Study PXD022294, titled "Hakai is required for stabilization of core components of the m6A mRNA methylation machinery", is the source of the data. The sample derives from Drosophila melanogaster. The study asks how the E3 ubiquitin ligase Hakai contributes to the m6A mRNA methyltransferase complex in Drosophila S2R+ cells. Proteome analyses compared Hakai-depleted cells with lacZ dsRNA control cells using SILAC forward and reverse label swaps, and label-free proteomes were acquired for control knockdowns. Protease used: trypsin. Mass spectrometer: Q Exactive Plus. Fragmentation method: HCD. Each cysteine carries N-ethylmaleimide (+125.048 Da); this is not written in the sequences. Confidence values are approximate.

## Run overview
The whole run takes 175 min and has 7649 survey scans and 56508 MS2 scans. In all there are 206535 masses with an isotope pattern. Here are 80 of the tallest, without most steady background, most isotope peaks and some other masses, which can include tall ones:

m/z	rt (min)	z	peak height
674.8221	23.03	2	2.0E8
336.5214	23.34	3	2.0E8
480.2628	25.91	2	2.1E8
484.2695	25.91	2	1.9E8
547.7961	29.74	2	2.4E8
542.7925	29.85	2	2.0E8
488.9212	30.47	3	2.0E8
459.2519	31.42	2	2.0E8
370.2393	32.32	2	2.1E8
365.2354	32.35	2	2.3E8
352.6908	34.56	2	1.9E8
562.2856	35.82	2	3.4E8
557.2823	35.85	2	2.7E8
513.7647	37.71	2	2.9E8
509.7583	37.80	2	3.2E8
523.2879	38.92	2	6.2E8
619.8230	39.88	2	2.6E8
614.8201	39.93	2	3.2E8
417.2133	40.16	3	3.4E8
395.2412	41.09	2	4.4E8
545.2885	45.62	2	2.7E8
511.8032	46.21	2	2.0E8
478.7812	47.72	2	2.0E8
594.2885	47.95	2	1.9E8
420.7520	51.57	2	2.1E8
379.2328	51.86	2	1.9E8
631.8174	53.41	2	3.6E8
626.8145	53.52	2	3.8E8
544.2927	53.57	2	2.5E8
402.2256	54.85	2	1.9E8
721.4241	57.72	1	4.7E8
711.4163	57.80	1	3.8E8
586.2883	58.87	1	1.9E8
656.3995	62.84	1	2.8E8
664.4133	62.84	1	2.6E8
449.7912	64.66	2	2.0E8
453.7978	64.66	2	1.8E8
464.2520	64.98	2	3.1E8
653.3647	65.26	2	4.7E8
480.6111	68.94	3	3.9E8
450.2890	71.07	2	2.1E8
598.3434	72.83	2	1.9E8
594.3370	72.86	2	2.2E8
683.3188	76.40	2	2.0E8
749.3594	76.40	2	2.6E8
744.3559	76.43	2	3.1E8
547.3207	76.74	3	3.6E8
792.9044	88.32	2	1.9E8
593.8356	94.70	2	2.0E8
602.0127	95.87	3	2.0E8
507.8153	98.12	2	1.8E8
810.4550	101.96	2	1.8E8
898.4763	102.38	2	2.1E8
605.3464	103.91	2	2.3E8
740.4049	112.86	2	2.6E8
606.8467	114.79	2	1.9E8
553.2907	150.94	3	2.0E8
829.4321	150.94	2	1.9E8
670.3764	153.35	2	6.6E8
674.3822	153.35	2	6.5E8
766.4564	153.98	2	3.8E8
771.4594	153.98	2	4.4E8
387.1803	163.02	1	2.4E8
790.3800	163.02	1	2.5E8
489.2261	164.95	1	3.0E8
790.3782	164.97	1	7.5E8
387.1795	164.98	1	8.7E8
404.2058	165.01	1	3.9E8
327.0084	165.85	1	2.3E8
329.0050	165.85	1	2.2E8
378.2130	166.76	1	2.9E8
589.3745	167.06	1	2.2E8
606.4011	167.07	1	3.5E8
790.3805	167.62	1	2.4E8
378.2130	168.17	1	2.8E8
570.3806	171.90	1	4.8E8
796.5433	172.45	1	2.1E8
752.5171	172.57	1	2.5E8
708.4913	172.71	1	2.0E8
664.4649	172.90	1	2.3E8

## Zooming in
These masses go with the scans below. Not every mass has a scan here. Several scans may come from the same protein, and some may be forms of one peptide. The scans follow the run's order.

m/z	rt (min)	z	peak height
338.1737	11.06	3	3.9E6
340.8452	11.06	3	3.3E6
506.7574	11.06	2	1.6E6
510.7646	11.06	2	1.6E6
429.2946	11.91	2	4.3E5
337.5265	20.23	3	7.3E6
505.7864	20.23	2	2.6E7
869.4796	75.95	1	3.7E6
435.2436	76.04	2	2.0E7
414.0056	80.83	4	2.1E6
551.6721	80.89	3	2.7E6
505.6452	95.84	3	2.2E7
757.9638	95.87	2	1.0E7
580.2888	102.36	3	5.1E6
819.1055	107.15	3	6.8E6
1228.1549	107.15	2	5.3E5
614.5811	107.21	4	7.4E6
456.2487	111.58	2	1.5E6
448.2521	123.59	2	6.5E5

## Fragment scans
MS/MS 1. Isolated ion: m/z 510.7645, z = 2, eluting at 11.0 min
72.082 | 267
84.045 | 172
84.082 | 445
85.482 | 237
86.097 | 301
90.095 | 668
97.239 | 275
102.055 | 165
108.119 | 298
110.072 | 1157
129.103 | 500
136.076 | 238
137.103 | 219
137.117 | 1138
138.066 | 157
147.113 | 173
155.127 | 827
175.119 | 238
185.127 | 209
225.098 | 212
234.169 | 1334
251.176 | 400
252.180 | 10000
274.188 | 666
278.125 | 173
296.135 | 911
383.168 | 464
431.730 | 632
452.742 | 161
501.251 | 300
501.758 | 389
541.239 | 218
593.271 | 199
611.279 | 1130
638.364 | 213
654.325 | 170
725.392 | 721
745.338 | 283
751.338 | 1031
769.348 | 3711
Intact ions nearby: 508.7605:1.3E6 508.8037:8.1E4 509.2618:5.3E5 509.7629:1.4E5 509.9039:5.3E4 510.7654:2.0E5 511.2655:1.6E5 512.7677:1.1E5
Rank 1: TGHSGTLDPK[Label:13C(6)15N(2)]
Conf.: high, 99%
Source protein: H/ACA ribonucleoprotein complex subunit 4 (Nop60B, O44081)
Identified fragments: 86.10 = L/I immonium, 110.07 = H immonium, 137.12 = y1-H2O, 155.13 = y1, 225.10 = internal-HS, 234.17 = y2-H2O, 252.18 = y2, 278.13 = b3-H2O, 296.14 = b3, 383.17 = b4, 431.73 = y8++, 501.76 = prec-H2O++, 541.24 = b6, 638.36 = y6, 654.33 = b7, 725.39 = y7, 751.34 = b8-H2O, 769.35 = b8

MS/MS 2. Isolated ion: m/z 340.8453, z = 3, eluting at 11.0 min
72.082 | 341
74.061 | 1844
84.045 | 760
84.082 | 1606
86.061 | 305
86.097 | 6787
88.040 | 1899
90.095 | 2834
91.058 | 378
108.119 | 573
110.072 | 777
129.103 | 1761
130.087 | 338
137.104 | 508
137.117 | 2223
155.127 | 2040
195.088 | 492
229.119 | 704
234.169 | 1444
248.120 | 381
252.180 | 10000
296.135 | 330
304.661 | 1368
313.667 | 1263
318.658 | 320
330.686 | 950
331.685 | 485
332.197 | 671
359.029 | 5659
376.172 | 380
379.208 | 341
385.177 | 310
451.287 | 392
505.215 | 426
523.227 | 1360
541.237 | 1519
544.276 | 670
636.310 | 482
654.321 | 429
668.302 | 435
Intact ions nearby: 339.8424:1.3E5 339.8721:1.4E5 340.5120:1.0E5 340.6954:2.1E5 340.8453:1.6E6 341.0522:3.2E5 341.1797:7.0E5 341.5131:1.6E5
The same neutral mass as scan 1, in a different charge state and at about the same time. The peaks in common include that scan's b3, b6, b7, y1 and y2.
Rank 1: TGHSGTLDPK[Label:13C(6)15N(2)]
Conf.: high, 99%
Source protein: H/ACA ribonucleoprotein complex subunit 4 (Nop60B, O44081)
Identified fragments: 74.06 = a1, 86.10 = L/I immonium, 88.04 = D immonium, 110.07 = H immonium, 137.12 = y1-H2O, 155.13 = y1, 195.09 = internal-GH, 229.12 = internal-LD, 234.17 = y2-H2O, 252.18 = y2, 296.14 = b3, 318.66 = b7-H2O++, 376.17 = b8-H2O++, 385.18 = b8++, 523.23 = b6-H2O, 541.24 = b6, 636.31 = b7-H2O, 654.32 = b7

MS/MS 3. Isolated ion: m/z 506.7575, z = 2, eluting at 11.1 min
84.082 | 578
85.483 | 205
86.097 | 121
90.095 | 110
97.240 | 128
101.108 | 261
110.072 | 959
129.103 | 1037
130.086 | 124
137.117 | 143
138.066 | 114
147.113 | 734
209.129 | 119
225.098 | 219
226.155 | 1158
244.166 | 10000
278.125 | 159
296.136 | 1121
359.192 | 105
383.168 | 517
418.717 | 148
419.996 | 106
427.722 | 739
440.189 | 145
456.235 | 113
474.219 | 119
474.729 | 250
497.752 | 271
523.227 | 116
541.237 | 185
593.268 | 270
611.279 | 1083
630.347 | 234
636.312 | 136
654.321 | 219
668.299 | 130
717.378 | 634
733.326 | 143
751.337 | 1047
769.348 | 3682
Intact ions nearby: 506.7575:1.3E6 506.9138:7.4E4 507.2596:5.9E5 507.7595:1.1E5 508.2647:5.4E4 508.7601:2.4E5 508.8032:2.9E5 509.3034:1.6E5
Against scan 2, the neutral mass is about 8.01 Da lighter. Shared peaks include that scan's b3, b6 and b7. Shifted by that mass: that scan's y1 to 147.11, y2 to 244.17.
Rank 1: TGHSGTLDPK
Conf.: high, 99%
Source protein: H/ACA ribonucleoprotein complex subunit 4 (Nop60B, O44081)
Identified fragments: 84.08 = K-NH3 immonium, 86.10 = L/I immonium, 101.11 = K immonium, 110.07 = H immonium, 129.10 = y1-H2O, 130.09 = y1-NH3, 147.11 = y1, 225.10 = internal-HS, 226.16 = y2-H2O, 244.17 = y2, 278.13 = b3-H2O, 296.14 = b3, 359.19 = y3, 383.17 = b4, 418.72 = y8-H2O++, 427.72 = y8++, 440.19 = b5, 456.24 = y9++, 497.75 = prec-H2O++, 523.23 = b6-H2O, 541.24 = b6, 630.35 = y6, 636.31 = b7-H2O, 654.32 = b7, 717.38 = y7, 751.34 = b8-H2O, 769.35 = b8

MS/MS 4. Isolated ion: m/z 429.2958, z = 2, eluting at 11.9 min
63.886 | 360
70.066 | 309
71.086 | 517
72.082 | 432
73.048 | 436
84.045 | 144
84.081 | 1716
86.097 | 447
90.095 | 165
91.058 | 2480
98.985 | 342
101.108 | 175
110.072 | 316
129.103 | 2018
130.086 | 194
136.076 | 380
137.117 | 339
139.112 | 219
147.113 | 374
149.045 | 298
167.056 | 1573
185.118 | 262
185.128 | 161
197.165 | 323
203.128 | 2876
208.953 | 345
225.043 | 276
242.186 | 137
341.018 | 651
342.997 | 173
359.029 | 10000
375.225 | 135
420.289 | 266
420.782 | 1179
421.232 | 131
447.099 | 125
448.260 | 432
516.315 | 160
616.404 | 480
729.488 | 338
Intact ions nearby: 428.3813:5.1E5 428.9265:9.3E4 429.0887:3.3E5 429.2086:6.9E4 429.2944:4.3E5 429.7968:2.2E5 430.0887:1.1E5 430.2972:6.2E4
Rank 1: KILKVEK
Conf.: fairly high, 90%
Source protein: H/ACA ribonucleoprotein complex subunit 4 (Nop60B, O44081)
Identified fragments: 72.08 = V immonium, 84.05 = E-H2O immonium, 84.08 = K-NH3 immonium, 86.10 = L/I immonium, 101.11 = a1, 129.10 = y1-H2O, 130.09 = y1-NH3, 147.11 = y1, 242.19 = b2, 375.23 = y3, 420.29 = prec-H2O++, 420.78 = prec-NH3++, 616.40 = y5, 729.49 = y6

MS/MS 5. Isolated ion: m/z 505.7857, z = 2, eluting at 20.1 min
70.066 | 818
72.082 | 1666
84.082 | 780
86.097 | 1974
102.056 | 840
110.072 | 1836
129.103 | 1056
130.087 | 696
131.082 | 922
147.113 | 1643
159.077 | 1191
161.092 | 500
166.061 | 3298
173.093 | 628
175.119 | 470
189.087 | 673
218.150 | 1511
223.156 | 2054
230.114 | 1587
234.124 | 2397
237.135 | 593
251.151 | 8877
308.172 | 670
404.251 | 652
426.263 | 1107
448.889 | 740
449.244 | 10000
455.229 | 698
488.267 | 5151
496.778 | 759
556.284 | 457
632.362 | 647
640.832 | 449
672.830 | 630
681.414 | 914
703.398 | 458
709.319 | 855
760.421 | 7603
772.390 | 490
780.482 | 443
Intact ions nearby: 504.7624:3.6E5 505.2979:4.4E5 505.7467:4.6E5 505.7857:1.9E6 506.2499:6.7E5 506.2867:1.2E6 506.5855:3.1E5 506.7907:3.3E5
Rank 1: LHGAVESVAK
Conf.: high, 99%
Source protein: H/ACA ribonucleoprotein complex subunit 4 (Nop60B, O44081)
Identified fragments: 72.08 = V immonium, 84.08 = K-NH3 immonium, 86.10 = L/I immonium, 102.06 = E immonium, 110.07 = H immonium, 129.10 = y1-H2O, 130.09 = y1-NH3, 147.11 = y1, 218.15 = y2, 223.16 = a2, 251.15 = b2, 308.17 = b3, 404.25 = y4, 449.24 = y9++, 496.78 = prec-H2O++, 632.36 = y6, 703.40 = y7, 760.42 = y8

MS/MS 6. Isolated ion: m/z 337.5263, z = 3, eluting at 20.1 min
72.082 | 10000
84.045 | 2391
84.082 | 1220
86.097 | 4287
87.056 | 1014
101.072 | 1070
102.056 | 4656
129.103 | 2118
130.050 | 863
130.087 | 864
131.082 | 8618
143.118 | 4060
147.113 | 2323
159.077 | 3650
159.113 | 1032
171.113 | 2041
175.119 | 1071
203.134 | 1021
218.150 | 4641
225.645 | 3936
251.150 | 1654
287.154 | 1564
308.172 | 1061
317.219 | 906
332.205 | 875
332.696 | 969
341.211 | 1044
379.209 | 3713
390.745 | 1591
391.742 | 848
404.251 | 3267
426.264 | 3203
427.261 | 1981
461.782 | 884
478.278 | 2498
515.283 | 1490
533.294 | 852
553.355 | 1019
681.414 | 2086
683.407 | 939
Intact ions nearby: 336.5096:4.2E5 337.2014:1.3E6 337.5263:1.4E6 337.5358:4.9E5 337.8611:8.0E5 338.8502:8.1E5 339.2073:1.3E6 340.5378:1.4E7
Same neutral mass as scan 5, in a different charge state and at about the same time. Shared peaks include scan 5's b2, b3, y1, y2 and y4.
Rank 1: LHGAVESVAK
Conf.: high, 99%
Source protein: H/ACA ribonucleoprotein complex subunit 4 (Nop60B, O44081)
Identified fragments: 72.08 = V immonium, 84.05 = E-H2O immonium, 84.08 = K-NH3 immonium, 86.10 = L/I immonium, 102.06 = E immonium, 129.10 = y1-H2O, 130.09 = y1-NH3, 143.12 = internal-AV-CO, 147.11 = y1, 159.11 = y3++, 171.11 = internal-AV, 218.15 = y2, 251.15 = b2, 308.17 = b3, 317.22 = y3, 379.21 = b4, 404.25 = y4, 478.28 = b5, 515.28 = y5-H2O, 533.29 = y5

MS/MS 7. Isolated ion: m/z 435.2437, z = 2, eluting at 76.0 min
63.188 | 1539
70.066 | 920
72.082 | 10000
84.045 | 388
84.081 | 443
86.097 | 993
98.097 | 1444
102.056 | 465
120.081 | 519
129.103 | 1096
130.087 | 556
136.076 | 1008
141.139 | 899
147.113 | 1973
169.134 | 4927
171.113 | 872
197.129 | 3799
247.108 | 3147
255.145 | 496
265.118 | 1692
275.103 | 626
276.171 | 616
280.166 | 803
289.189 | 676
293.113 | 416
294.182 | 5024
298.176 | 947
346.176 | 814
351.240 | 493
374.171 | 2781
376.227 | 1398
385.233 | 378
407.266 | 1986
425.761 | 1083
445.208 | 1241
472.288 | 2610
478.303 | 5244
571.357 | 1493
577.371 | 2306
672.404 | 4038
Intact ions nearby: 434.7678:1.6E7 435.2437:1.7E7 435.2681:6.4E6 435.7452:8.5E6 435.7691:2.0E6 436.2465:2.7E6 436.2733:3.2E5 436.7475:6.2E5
Rank 1: EYVAIFK
Conf.: high, 99%
Source protein: H/ACA ribonucleoprotein complex subunit 4 (Nop60B, O44081)
Identified fragments: 72.08 = V immonium, 84.05 = E-H2O immonium, 84.08 = K-NH3 immonium, 86.10 = L/I immonium, 102.06 = a1, 120.08 = F immonium, 129.10 = y1-H2O, 130.09 = y1-NH3, 136.08 = Y immonium, 147.11 = y1, 171.11 = internal-VA, 265.12 = a2, 275.10 = b2-H2O, 276.17 = y2-H2O, 289.19 = y5++, 293.11 = b2, 294.18 = y2, 374.17 = b3-H2O, 407.27 = y3, 445.21 = b4-H2O, 478.30 = y4, 577.37 = y5

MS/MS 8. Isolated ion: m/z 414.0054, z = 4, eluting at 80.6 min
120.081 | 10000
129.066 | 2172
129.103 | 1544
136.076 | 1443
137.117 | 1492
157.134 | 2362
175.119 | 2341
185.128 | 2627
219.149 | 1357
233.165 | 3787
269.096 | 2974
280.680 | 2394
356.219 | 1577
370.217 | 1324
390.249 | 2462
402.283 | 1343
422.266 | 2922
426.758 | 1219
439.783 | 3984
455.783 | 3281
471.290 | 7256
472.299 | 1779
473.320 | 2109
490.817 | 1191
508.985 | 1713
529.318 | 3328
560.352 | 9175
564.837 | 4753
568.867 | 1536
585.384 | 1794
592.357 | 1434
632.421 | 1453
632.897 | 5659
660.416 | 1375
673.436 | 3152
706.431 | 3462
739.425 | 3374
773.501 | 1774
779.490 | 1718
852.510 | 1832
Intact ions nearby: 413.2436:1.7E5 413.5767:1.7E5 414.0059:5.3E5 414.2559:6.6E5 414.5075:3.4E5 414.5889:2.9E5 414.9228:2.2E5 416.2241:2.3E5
Rank 1: GALFQRPPLISAVKR
Conf.: high, 99%
Source protein: H/ACA ribonucleoprotein complex subunit 4 (Nop60B, O44081)
Identified fragments: 120.08 = F immonium, 129.07 = b2, 157.13 = internal-AL-CO, 175.12 = y1, 185.13 = internal-AL, 280.68 = y5++, 402.28 = y3, 422.27 = y11+++, 471.29 = y12+++, 473.32 = y4, 490.82 = y9++, 508.99 = y13+++, 560.35 = y5, 568.87 = y10++, 632.90 = y11++, 673.44 = y6, 706.43 = y12++

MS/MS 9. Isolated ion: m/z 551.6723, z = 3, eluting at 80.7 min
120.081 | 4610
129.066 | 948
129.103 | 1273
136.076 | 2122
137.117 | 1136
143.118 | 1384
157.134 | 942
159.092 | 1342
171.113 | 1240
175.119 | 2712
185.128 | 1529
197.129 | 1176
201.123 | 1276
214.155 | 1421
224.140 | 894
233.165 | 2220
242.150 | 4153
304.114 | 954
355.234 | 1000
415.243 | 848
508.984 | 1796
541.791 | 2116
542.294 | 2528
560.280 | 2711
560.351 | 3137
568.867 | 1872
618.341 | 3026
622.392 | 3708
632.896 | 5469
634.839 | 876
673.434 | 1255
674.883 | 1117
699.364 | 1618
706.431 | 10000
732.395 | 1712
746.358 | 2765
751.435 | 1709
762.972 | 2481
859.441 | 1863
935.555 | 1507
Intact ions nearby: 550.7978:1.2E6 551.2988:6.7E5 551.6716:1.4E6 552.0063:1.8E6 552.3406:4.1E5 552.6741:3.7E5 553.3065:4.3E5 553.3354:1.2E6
The same neutral mass as scan 8, at another charge and at about the same time. The peaks in common include scan 8's b2, y1, y5, y6, y10++, y11++, y12++ and y13+++.
Rank 1: GALFQRPPLISAVKR
Conf.: high, 99%
Source protein: H/ACA ribonucleoprotein complex subunit 4 (Nop60B, O44081)
Identified fragments: 120.08 = F immonium, 129.07 = b2, 143.12 = internal-AV-CO, 157.13 = internal-AL-CO, 171.11 = internal-AV, 175.12 = y1, 185.13 = internal-AL, 201.12 = internal-IS, 214.16 = a3, 224.14 = b3-H2O, 242.15 = b3, 508.98 = y13+++, 560.35 = y5, 568.87 = y10++, 632.90 = y11++, 673.43 = y6, 706.43 = y12++, 762.97 = y13++

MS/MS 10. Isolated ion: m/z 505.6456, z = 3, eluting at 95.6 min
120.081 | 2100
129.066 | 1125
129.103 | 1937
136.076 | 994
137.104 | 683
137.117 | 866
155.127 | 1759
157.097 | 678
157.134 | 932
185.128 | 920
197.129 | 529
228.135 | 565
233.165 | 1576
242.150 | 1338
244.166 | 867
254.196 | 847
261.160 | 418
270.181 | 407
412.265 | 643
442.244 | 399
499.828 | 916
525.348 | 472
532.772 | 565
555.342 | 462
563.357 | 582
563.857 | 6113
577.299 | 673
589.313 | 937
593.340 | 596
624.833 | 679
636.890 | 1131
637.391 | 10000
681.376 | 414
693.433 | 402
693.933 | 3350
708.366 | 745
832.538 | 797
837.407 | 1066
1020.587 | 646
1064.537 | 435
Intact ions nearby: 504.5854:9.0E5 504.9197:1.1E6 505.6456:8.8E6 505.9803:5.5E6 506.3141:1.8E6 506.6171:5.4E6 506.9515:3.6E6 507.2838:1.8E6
Relative to scan 8, this peptide measures about 138.08 Da lighter. Shared peaks include that scan's b2. Moved by the same mass, divided by the ion's charge: scan 8's y10++ to 499.83 (y9++ here), y11++ to 563.86 (y10++ here), y12++ to 637.39 (y11++ here).
Rank 1: GALFQR[Label:13C(6)15N(4)]PPLISAVK[Label:13C(6)15N(2)]
Conf.: high, 99%
Source protein: H/ACA ribonucleoprotein complex subunit 4 (Nop60B, O44081)
Identified fragments: 120.08 = F immonium, 129.07 = b2, 137.12 = y1-H2O, 155.13 = y1, 157.13 = internal-AL-CO, 185.13 = internal-AL, 233.17 = internal-LF-CO, 242.15 = b3, 254.20 = y2, 261.16 = internal-LF, 412.27 = y4, 442.24 = internal-FQR[Label:13C(6)15N(4)], 499.83 = y9++, 525.35 = y5, 555.34 = y10-NH3++, 563.86 = y10++, 637.39 = y11++, 693.93 = y12++, 832.54 = y8

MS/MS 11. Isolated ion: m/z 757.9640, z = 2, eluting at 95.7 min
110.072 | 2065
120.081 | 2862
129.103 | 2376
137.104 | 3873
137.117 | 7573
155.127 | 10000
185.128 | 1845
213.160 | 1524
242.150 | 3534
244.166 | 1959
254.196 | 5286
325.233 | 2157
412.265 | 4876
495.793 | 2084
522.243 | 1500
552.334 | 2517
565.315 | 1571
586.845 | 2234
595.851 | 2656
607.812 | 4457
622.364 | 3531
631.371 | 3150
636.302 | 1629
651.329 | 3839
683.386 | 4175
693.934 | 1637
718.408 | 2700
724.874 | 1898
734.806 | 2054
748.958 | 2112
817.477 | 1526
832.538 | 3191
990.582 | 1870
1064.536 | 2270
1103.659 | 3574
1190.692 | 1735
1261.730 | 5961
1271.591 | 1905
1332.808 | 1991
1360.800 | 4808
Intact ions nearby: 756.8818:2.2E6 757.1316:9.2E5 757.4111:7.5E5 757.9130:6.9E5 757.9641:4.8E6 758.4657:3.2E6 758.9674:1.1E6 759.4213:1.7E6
Same neutral mass as scan 10, at another charge and at about the same time. Recurring here: that scan's b3, y1, y2, y4, y8 and y12++.
Rank 1: GALFQR[Label:13C(6)15N(4)]PPLISAVK[Label:13C(6)15N(2)]
Conf.: high, 99%
Source protein: H/ACA ribonucleoprotein complex subunit 4 (Nop60B, O44081)
Identified fragments: 120.08 = F immonium, 137.12 = y1-H2O, 155.13 = y1, 185.13 = internal-AL, 242.15 = b3, 254.20 = y2, 325.23 = y3, 412.27 = y4, 495.79 = b9++, 552.33 = b10++, 586.85 = b11-H2O++, 595.85 = b11++, 622.36 = b12-H2O++, 631.37 = b12++, 683.39 = b6, 693.93 = y12++, 748.96 = prec-H2O++, 832.54 = y8, 990.58 = b9, 1103.66 = b10, 1190.69 = b11, 1261.73 = b12, 1332.81 = a13, 1360.80 = b13

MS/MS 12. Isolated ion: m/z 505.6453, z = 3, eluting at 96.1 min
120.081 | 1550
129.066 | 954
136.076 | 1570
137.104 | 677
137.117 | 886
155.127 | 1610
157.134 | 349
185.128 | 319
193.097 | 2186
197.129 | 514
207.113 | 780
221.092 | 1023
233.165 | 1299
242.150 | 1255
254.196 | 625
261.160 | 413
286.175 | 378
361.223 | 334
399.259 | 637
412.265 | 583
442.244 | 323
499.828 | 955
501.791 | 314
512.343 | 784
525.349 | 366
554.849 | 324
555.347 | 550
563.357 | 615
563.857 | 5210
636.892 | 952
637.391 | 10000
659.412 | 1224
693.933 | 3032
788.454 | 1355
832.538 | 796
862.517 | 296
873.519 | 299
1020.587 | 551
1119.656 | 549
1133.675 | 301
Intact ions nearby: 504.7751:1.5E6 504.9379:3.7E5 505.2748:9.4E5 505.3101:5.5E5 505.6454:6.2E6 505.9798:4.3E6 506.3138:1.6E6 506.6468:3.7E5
The same neutral mass as scan 11, in a different charge state and at about the same time. Shared peaks include scan 11's b3, y1, y2, y4, y8 and y12++.
Rank 1: GALFQR[Label:13C(6)15N(4)]PPLISAVK[Label:13C(6)15N(2)]
Conf.: high, 99%
Source protein: H/ACA ribonucleoprotein complex subunit 4 (Nop60B, O44081)
Identified fragments: 120.08 = F immonium, 129.07 = b2, 137.12 = y1-H2O, 155.13 = y1, 157.13 = internal-AL-CO, 185.13 = internal-AL, 233.17 = internal-LF-CO, 242.15 = b3, 254.20 = y2, 261.16 = internal-LF, 361.22 = internal-R[Label:13C(6)15N(4)]PP, 412.27 = y4, 442.24 = internal-FQR[Label:13C(6)15N(4)], 499.83 = y9++, 525.35 = y5, 554.85 = y10-H2O++, 555.35 = y10-NH3++, 563.86 = y10++, 637.39 = y11++, 693.93 = y12++, 832.54 = y8

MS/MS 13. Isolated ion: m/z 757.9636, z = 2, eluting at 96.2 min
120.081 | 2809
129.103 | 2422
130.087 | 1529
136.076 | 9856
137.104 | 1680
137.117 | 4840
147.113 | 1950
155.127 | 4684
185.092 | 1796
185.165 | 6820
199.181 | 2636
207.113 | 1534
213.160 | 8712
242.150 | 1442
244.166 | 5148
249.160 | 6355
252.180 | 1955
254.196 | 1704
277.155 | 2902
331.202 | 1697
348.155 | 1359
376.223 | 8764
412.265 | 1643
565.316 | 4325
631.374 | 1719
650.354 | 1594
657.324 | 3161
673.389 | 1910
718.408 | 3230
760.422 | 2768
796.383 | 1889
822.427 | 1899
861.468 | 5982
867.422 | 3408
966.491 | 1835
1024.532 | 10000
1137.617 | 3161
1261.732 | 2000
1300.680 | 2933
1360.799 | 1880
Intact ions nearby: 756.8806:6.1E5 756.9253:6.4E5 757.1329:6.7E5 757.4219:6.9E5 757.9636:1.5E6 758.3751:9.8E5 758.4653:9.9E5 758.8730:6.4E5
Same precursor as scan 11 and at about the same time. The peaks in common include that scan's b3, b12, b12++, b13, y1, y2 and y4.
Rank 1: GALFQR[Label:13C(6)15N(4)]PPLISAVK[Label:13C(6)15N(2)]
Conf.: low, 55%
Could also be: another sequence or form [low, 45%]
Source protein: H/ACA ribonucleoprotein complex subunit 4 (Nop60B, O44081), if the peptide is right
Identified fragments: 120.08 = F immonium, 137.12 = y1-H2O, 155.13 = y1, 242.15 = b3, 254.20 = y2, 412.27 = y4, 631.37 = b12++, 1261.73 = b12, 1360.80 = b13

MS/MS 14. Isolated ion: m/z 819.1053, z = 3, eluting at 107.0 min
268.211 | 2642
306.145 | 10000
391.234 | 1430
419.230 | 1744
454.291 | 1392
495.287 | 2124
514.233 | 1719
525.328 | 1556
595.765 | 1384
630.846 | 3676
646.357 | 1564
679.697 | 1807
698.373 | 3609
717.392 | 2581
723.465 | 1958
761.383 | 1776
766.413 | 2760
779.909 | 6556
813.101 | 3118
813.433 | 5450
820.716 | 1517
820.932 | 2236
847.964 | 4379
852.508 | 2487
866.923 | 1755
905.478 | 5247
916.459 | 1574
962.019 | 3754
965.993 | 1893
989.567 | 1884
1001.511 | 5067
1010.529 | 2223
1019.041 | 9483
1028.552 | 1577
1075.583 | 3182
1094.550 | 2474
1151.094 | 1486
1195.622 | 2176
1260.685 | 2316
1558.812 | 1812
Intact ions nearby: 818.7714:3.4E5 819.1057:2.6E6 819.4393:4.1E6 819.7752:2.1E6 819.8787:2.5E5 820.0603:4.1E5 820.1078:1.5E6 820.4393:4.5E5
Rank 1: TGFINLDK[Label:13C(6)15N(2)]PSNPSSHEVVAWIK[Label:13C(6)15N(2)]
Conf.: high, 99%
Source protein: H/ACA ribonucleoprotein complex subunit 4 (Nop60B, O44081)
Identified fragments: 268.21 = y2, 306.15 = b3, 391.23 = a4, 419.23 = b4, 454.29 = y3, 495.29 = y8++, 525.33 = y4, 630.85 = y11++, 646.36 = b6, 717.39 = y19+++, 723.47 = y6, 761.38 = b7, 766.41 = y20+++, 779.91 = y14++, 813.10 = prec-H2O+++, 813.43 = prec-NH3+++, 847.96 = y15++, 852.51 = y7, 866.92 = b16++, 905.48 = y16++, 916.46 = b17++, 962.02 = y17++, 965.99 = b18++, 989.57 = y8, 1001.51 = b19++, 1010.53 = y18-NH3++, 1019.04 = y18++, 1075.58 = y19++, 1094.55 = b20++, 1151.09 = b21++, 1195.62 = b11, 1260.69 = y11, 1558.81 = y14

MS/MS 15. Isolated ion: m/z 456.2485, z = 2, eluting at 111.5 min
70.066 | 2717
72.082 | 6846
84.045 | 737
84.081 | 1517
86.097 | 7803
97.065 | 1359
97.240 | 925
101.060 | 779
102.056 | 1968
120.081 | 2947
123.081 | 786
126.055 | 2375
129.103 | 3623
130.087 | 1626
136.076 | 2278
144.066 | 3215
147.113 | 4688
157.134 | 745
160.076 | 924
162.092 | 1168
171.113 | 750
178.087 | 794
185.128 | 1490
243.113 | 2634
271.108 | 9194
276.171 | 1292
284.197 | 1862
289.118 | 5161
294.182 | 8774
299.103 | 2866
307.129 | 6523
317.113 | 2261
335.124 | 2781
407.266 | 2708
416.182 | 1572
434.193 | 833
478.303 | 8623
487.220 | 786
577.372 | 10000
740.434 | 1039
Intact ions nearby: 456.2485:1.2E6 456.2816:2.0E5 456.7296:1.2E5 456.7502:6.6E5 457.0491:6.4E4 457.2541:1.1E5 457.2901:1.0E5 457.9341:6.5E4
Relative to scan 7, this peptide measures about 42.01 Da heavier. Recurring here: scan 7's y1, y2, y3, y4 and y5. Moved by the same mass: scan 7's b2 to 335.12.
Rank 1: [Acetyl]-EYVAIFK
Conf.: medium, 75%
Could also be: another sequence or form [very low, 25%]
Source protein: H/ACA ribonucleoprotein complex subunit 4 (Nop60B, O44081), if the peptide is right
Identified fragments: 72.08 = V immonium, 84.05 = E-H2O immonium, 84.08 = K-NH3 immonium, 86.10 = L/I immonium, 102.06 = E immonium, 120.08 = F immonium, 129.10 = y1-H2O, 130.09 = y1-NH3, 136.08 = Y immonium, 144.07 = a1, 147.11 = y1, 157.13 = internal-AI-CO, 171.11 = internal-VA, 185.13 = internal-AI, 276.17 = y2-H2O, 284.20 = internal-VAI, 294.18 = y2, 307.13 = a2, 317.11 = b2-H2O, 335.12 = b2, 407.27 = y3, 416.18 = b3-H2O, 434.19 = b3, 478.30 = y4, 487.22 = b4-H2O, 577.37 = y5, 740.43 = y6

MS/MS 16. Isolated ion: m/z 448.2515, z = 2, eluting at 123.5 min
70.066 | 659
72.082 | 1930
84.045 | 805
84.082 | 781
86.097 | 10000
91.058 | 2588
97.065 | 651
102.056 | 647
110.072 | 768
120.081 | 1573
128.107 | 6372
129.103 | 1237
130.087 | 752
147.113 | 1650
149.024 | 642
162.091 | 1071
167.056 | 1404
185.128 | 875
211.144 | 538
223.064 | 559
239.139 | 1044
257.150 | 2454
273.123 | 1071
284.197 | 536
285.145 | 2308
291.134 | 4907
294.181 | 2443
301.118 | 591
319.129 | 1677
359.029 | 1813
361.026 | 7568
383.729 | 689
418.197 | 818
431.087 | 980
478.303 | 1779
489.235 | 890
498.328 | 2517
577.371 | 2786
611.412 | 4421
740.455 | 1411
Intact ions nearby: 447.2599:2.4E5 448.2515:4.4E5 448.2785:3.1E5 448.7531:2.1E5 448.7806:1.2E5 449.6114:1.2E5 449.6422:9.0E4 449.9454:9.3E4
Relative to scan 7, this peptide measures about 26.02 Da heavier. Shared peaks include scan 7's y1, y2, y4 and y5. Shifted by that mass: scan 7's b2 to 319.13.
Rank 1: [Delta:H(2)C(2)]-EYVAIFK
Conf.: medium, 80%
Could also be: another sequence or form [very low, 20%]
Source protein: H/ACA ribonucleoprotein complex subunit 4 (Nop60B, O44081), if the peptide is right
Identified fragments: 72.08 = V immonium, 84.05 = E-H2O immonium, 84.08 = K-NH3 immonium, 86.10 = L/I immonium, 102.06 = E immonium, 120.08 = F immonium, 129.10 = y1-H2O, 130.09 = y1-NH3, 147.11 = y1, 185.13 = internal-AI, 284.20 = internal-VAI, 291.13 = a2, 294.18 = y2, 301.12 = b2-H2O, 319.13 = b2, 418.20 = b3, 478.30 = y4, 489.24 = b4, 577.37 = y5

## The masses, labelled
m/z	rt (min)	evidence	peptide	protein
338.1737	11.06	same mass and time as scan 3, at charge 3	TGHSGTLDPK	Nop60B
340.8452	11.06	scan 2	TGHSGTLDPK[Label:13C(6)15N(2)]	Nop60B
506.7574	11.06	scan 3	TGHSGTLDPK	Nop60B
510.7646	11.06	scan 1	TGHSGTLDPK[Label:13C(6)15N(2)]	Nop60B
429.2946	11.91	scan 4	KILKVEK	Nop60B
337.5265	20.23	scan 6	LHGAVESVAK	Nop60B
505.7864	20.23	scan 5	LHGAVESVAK	Nop60B
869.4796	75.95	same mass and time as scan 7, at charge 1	EYVAIFK	Nop60B
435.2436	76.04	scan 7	EYVAIFK	Nop60B
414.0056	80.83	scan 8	GALFQRPPLISAVKR	Nop60B
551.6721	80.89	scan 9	GALFQRPPLISAVKR	Nop60B
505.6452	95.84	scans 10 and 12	GALFQR[Label:13C(6)15N(4)]PPLISAVK[Label:13C(6)15N(2)]	Nop60B
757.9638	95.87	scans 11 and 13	GALFQR[Label:13C(6)15N(4)]PPLISAVK[Label:13C(6)15N(2)]	Nop60B
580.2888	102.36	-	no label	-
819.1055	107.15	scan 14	TGFINLDK[Label:13C(6)15N(2)]PSNPSSHEVVAWIK[Label:13C(6)15N(2)]	Nop60B
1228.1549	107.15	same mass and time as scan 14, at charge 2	TGFINLDK[Label:13C(6)15N(2)]PSNPSSHEVVAWIK[Label:13C(6)15N(2)]	Nop60B
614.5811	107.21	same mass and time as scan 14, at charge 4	TGFINLDK[Label:13C(6)15N(2)]PSNPSSHEVVAWIK[Label:13C(6)15N(2)]	Nop60B
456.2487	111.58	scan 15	[Acetyl]-EYVAIFK (uncertain)	Nop60B, if the peptide is right
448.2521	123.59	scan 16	[Delta:H(2)C(2)]-EYVAIFK (uncertain)	Nop60B, if the peptide is right

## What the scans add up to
- Scans 1, 2, 3, 4, 5, 6, 7, 8, 9, 10, 11, 12 and 14: 7 peptides of H/ACA ribonucleoprotein complex subunit 4 (Nop60B, O44081). These scans cover residues 87-125, 150-166 and 176-190 of its 508 residues. Scans 13, 15 and 16 may belong here too.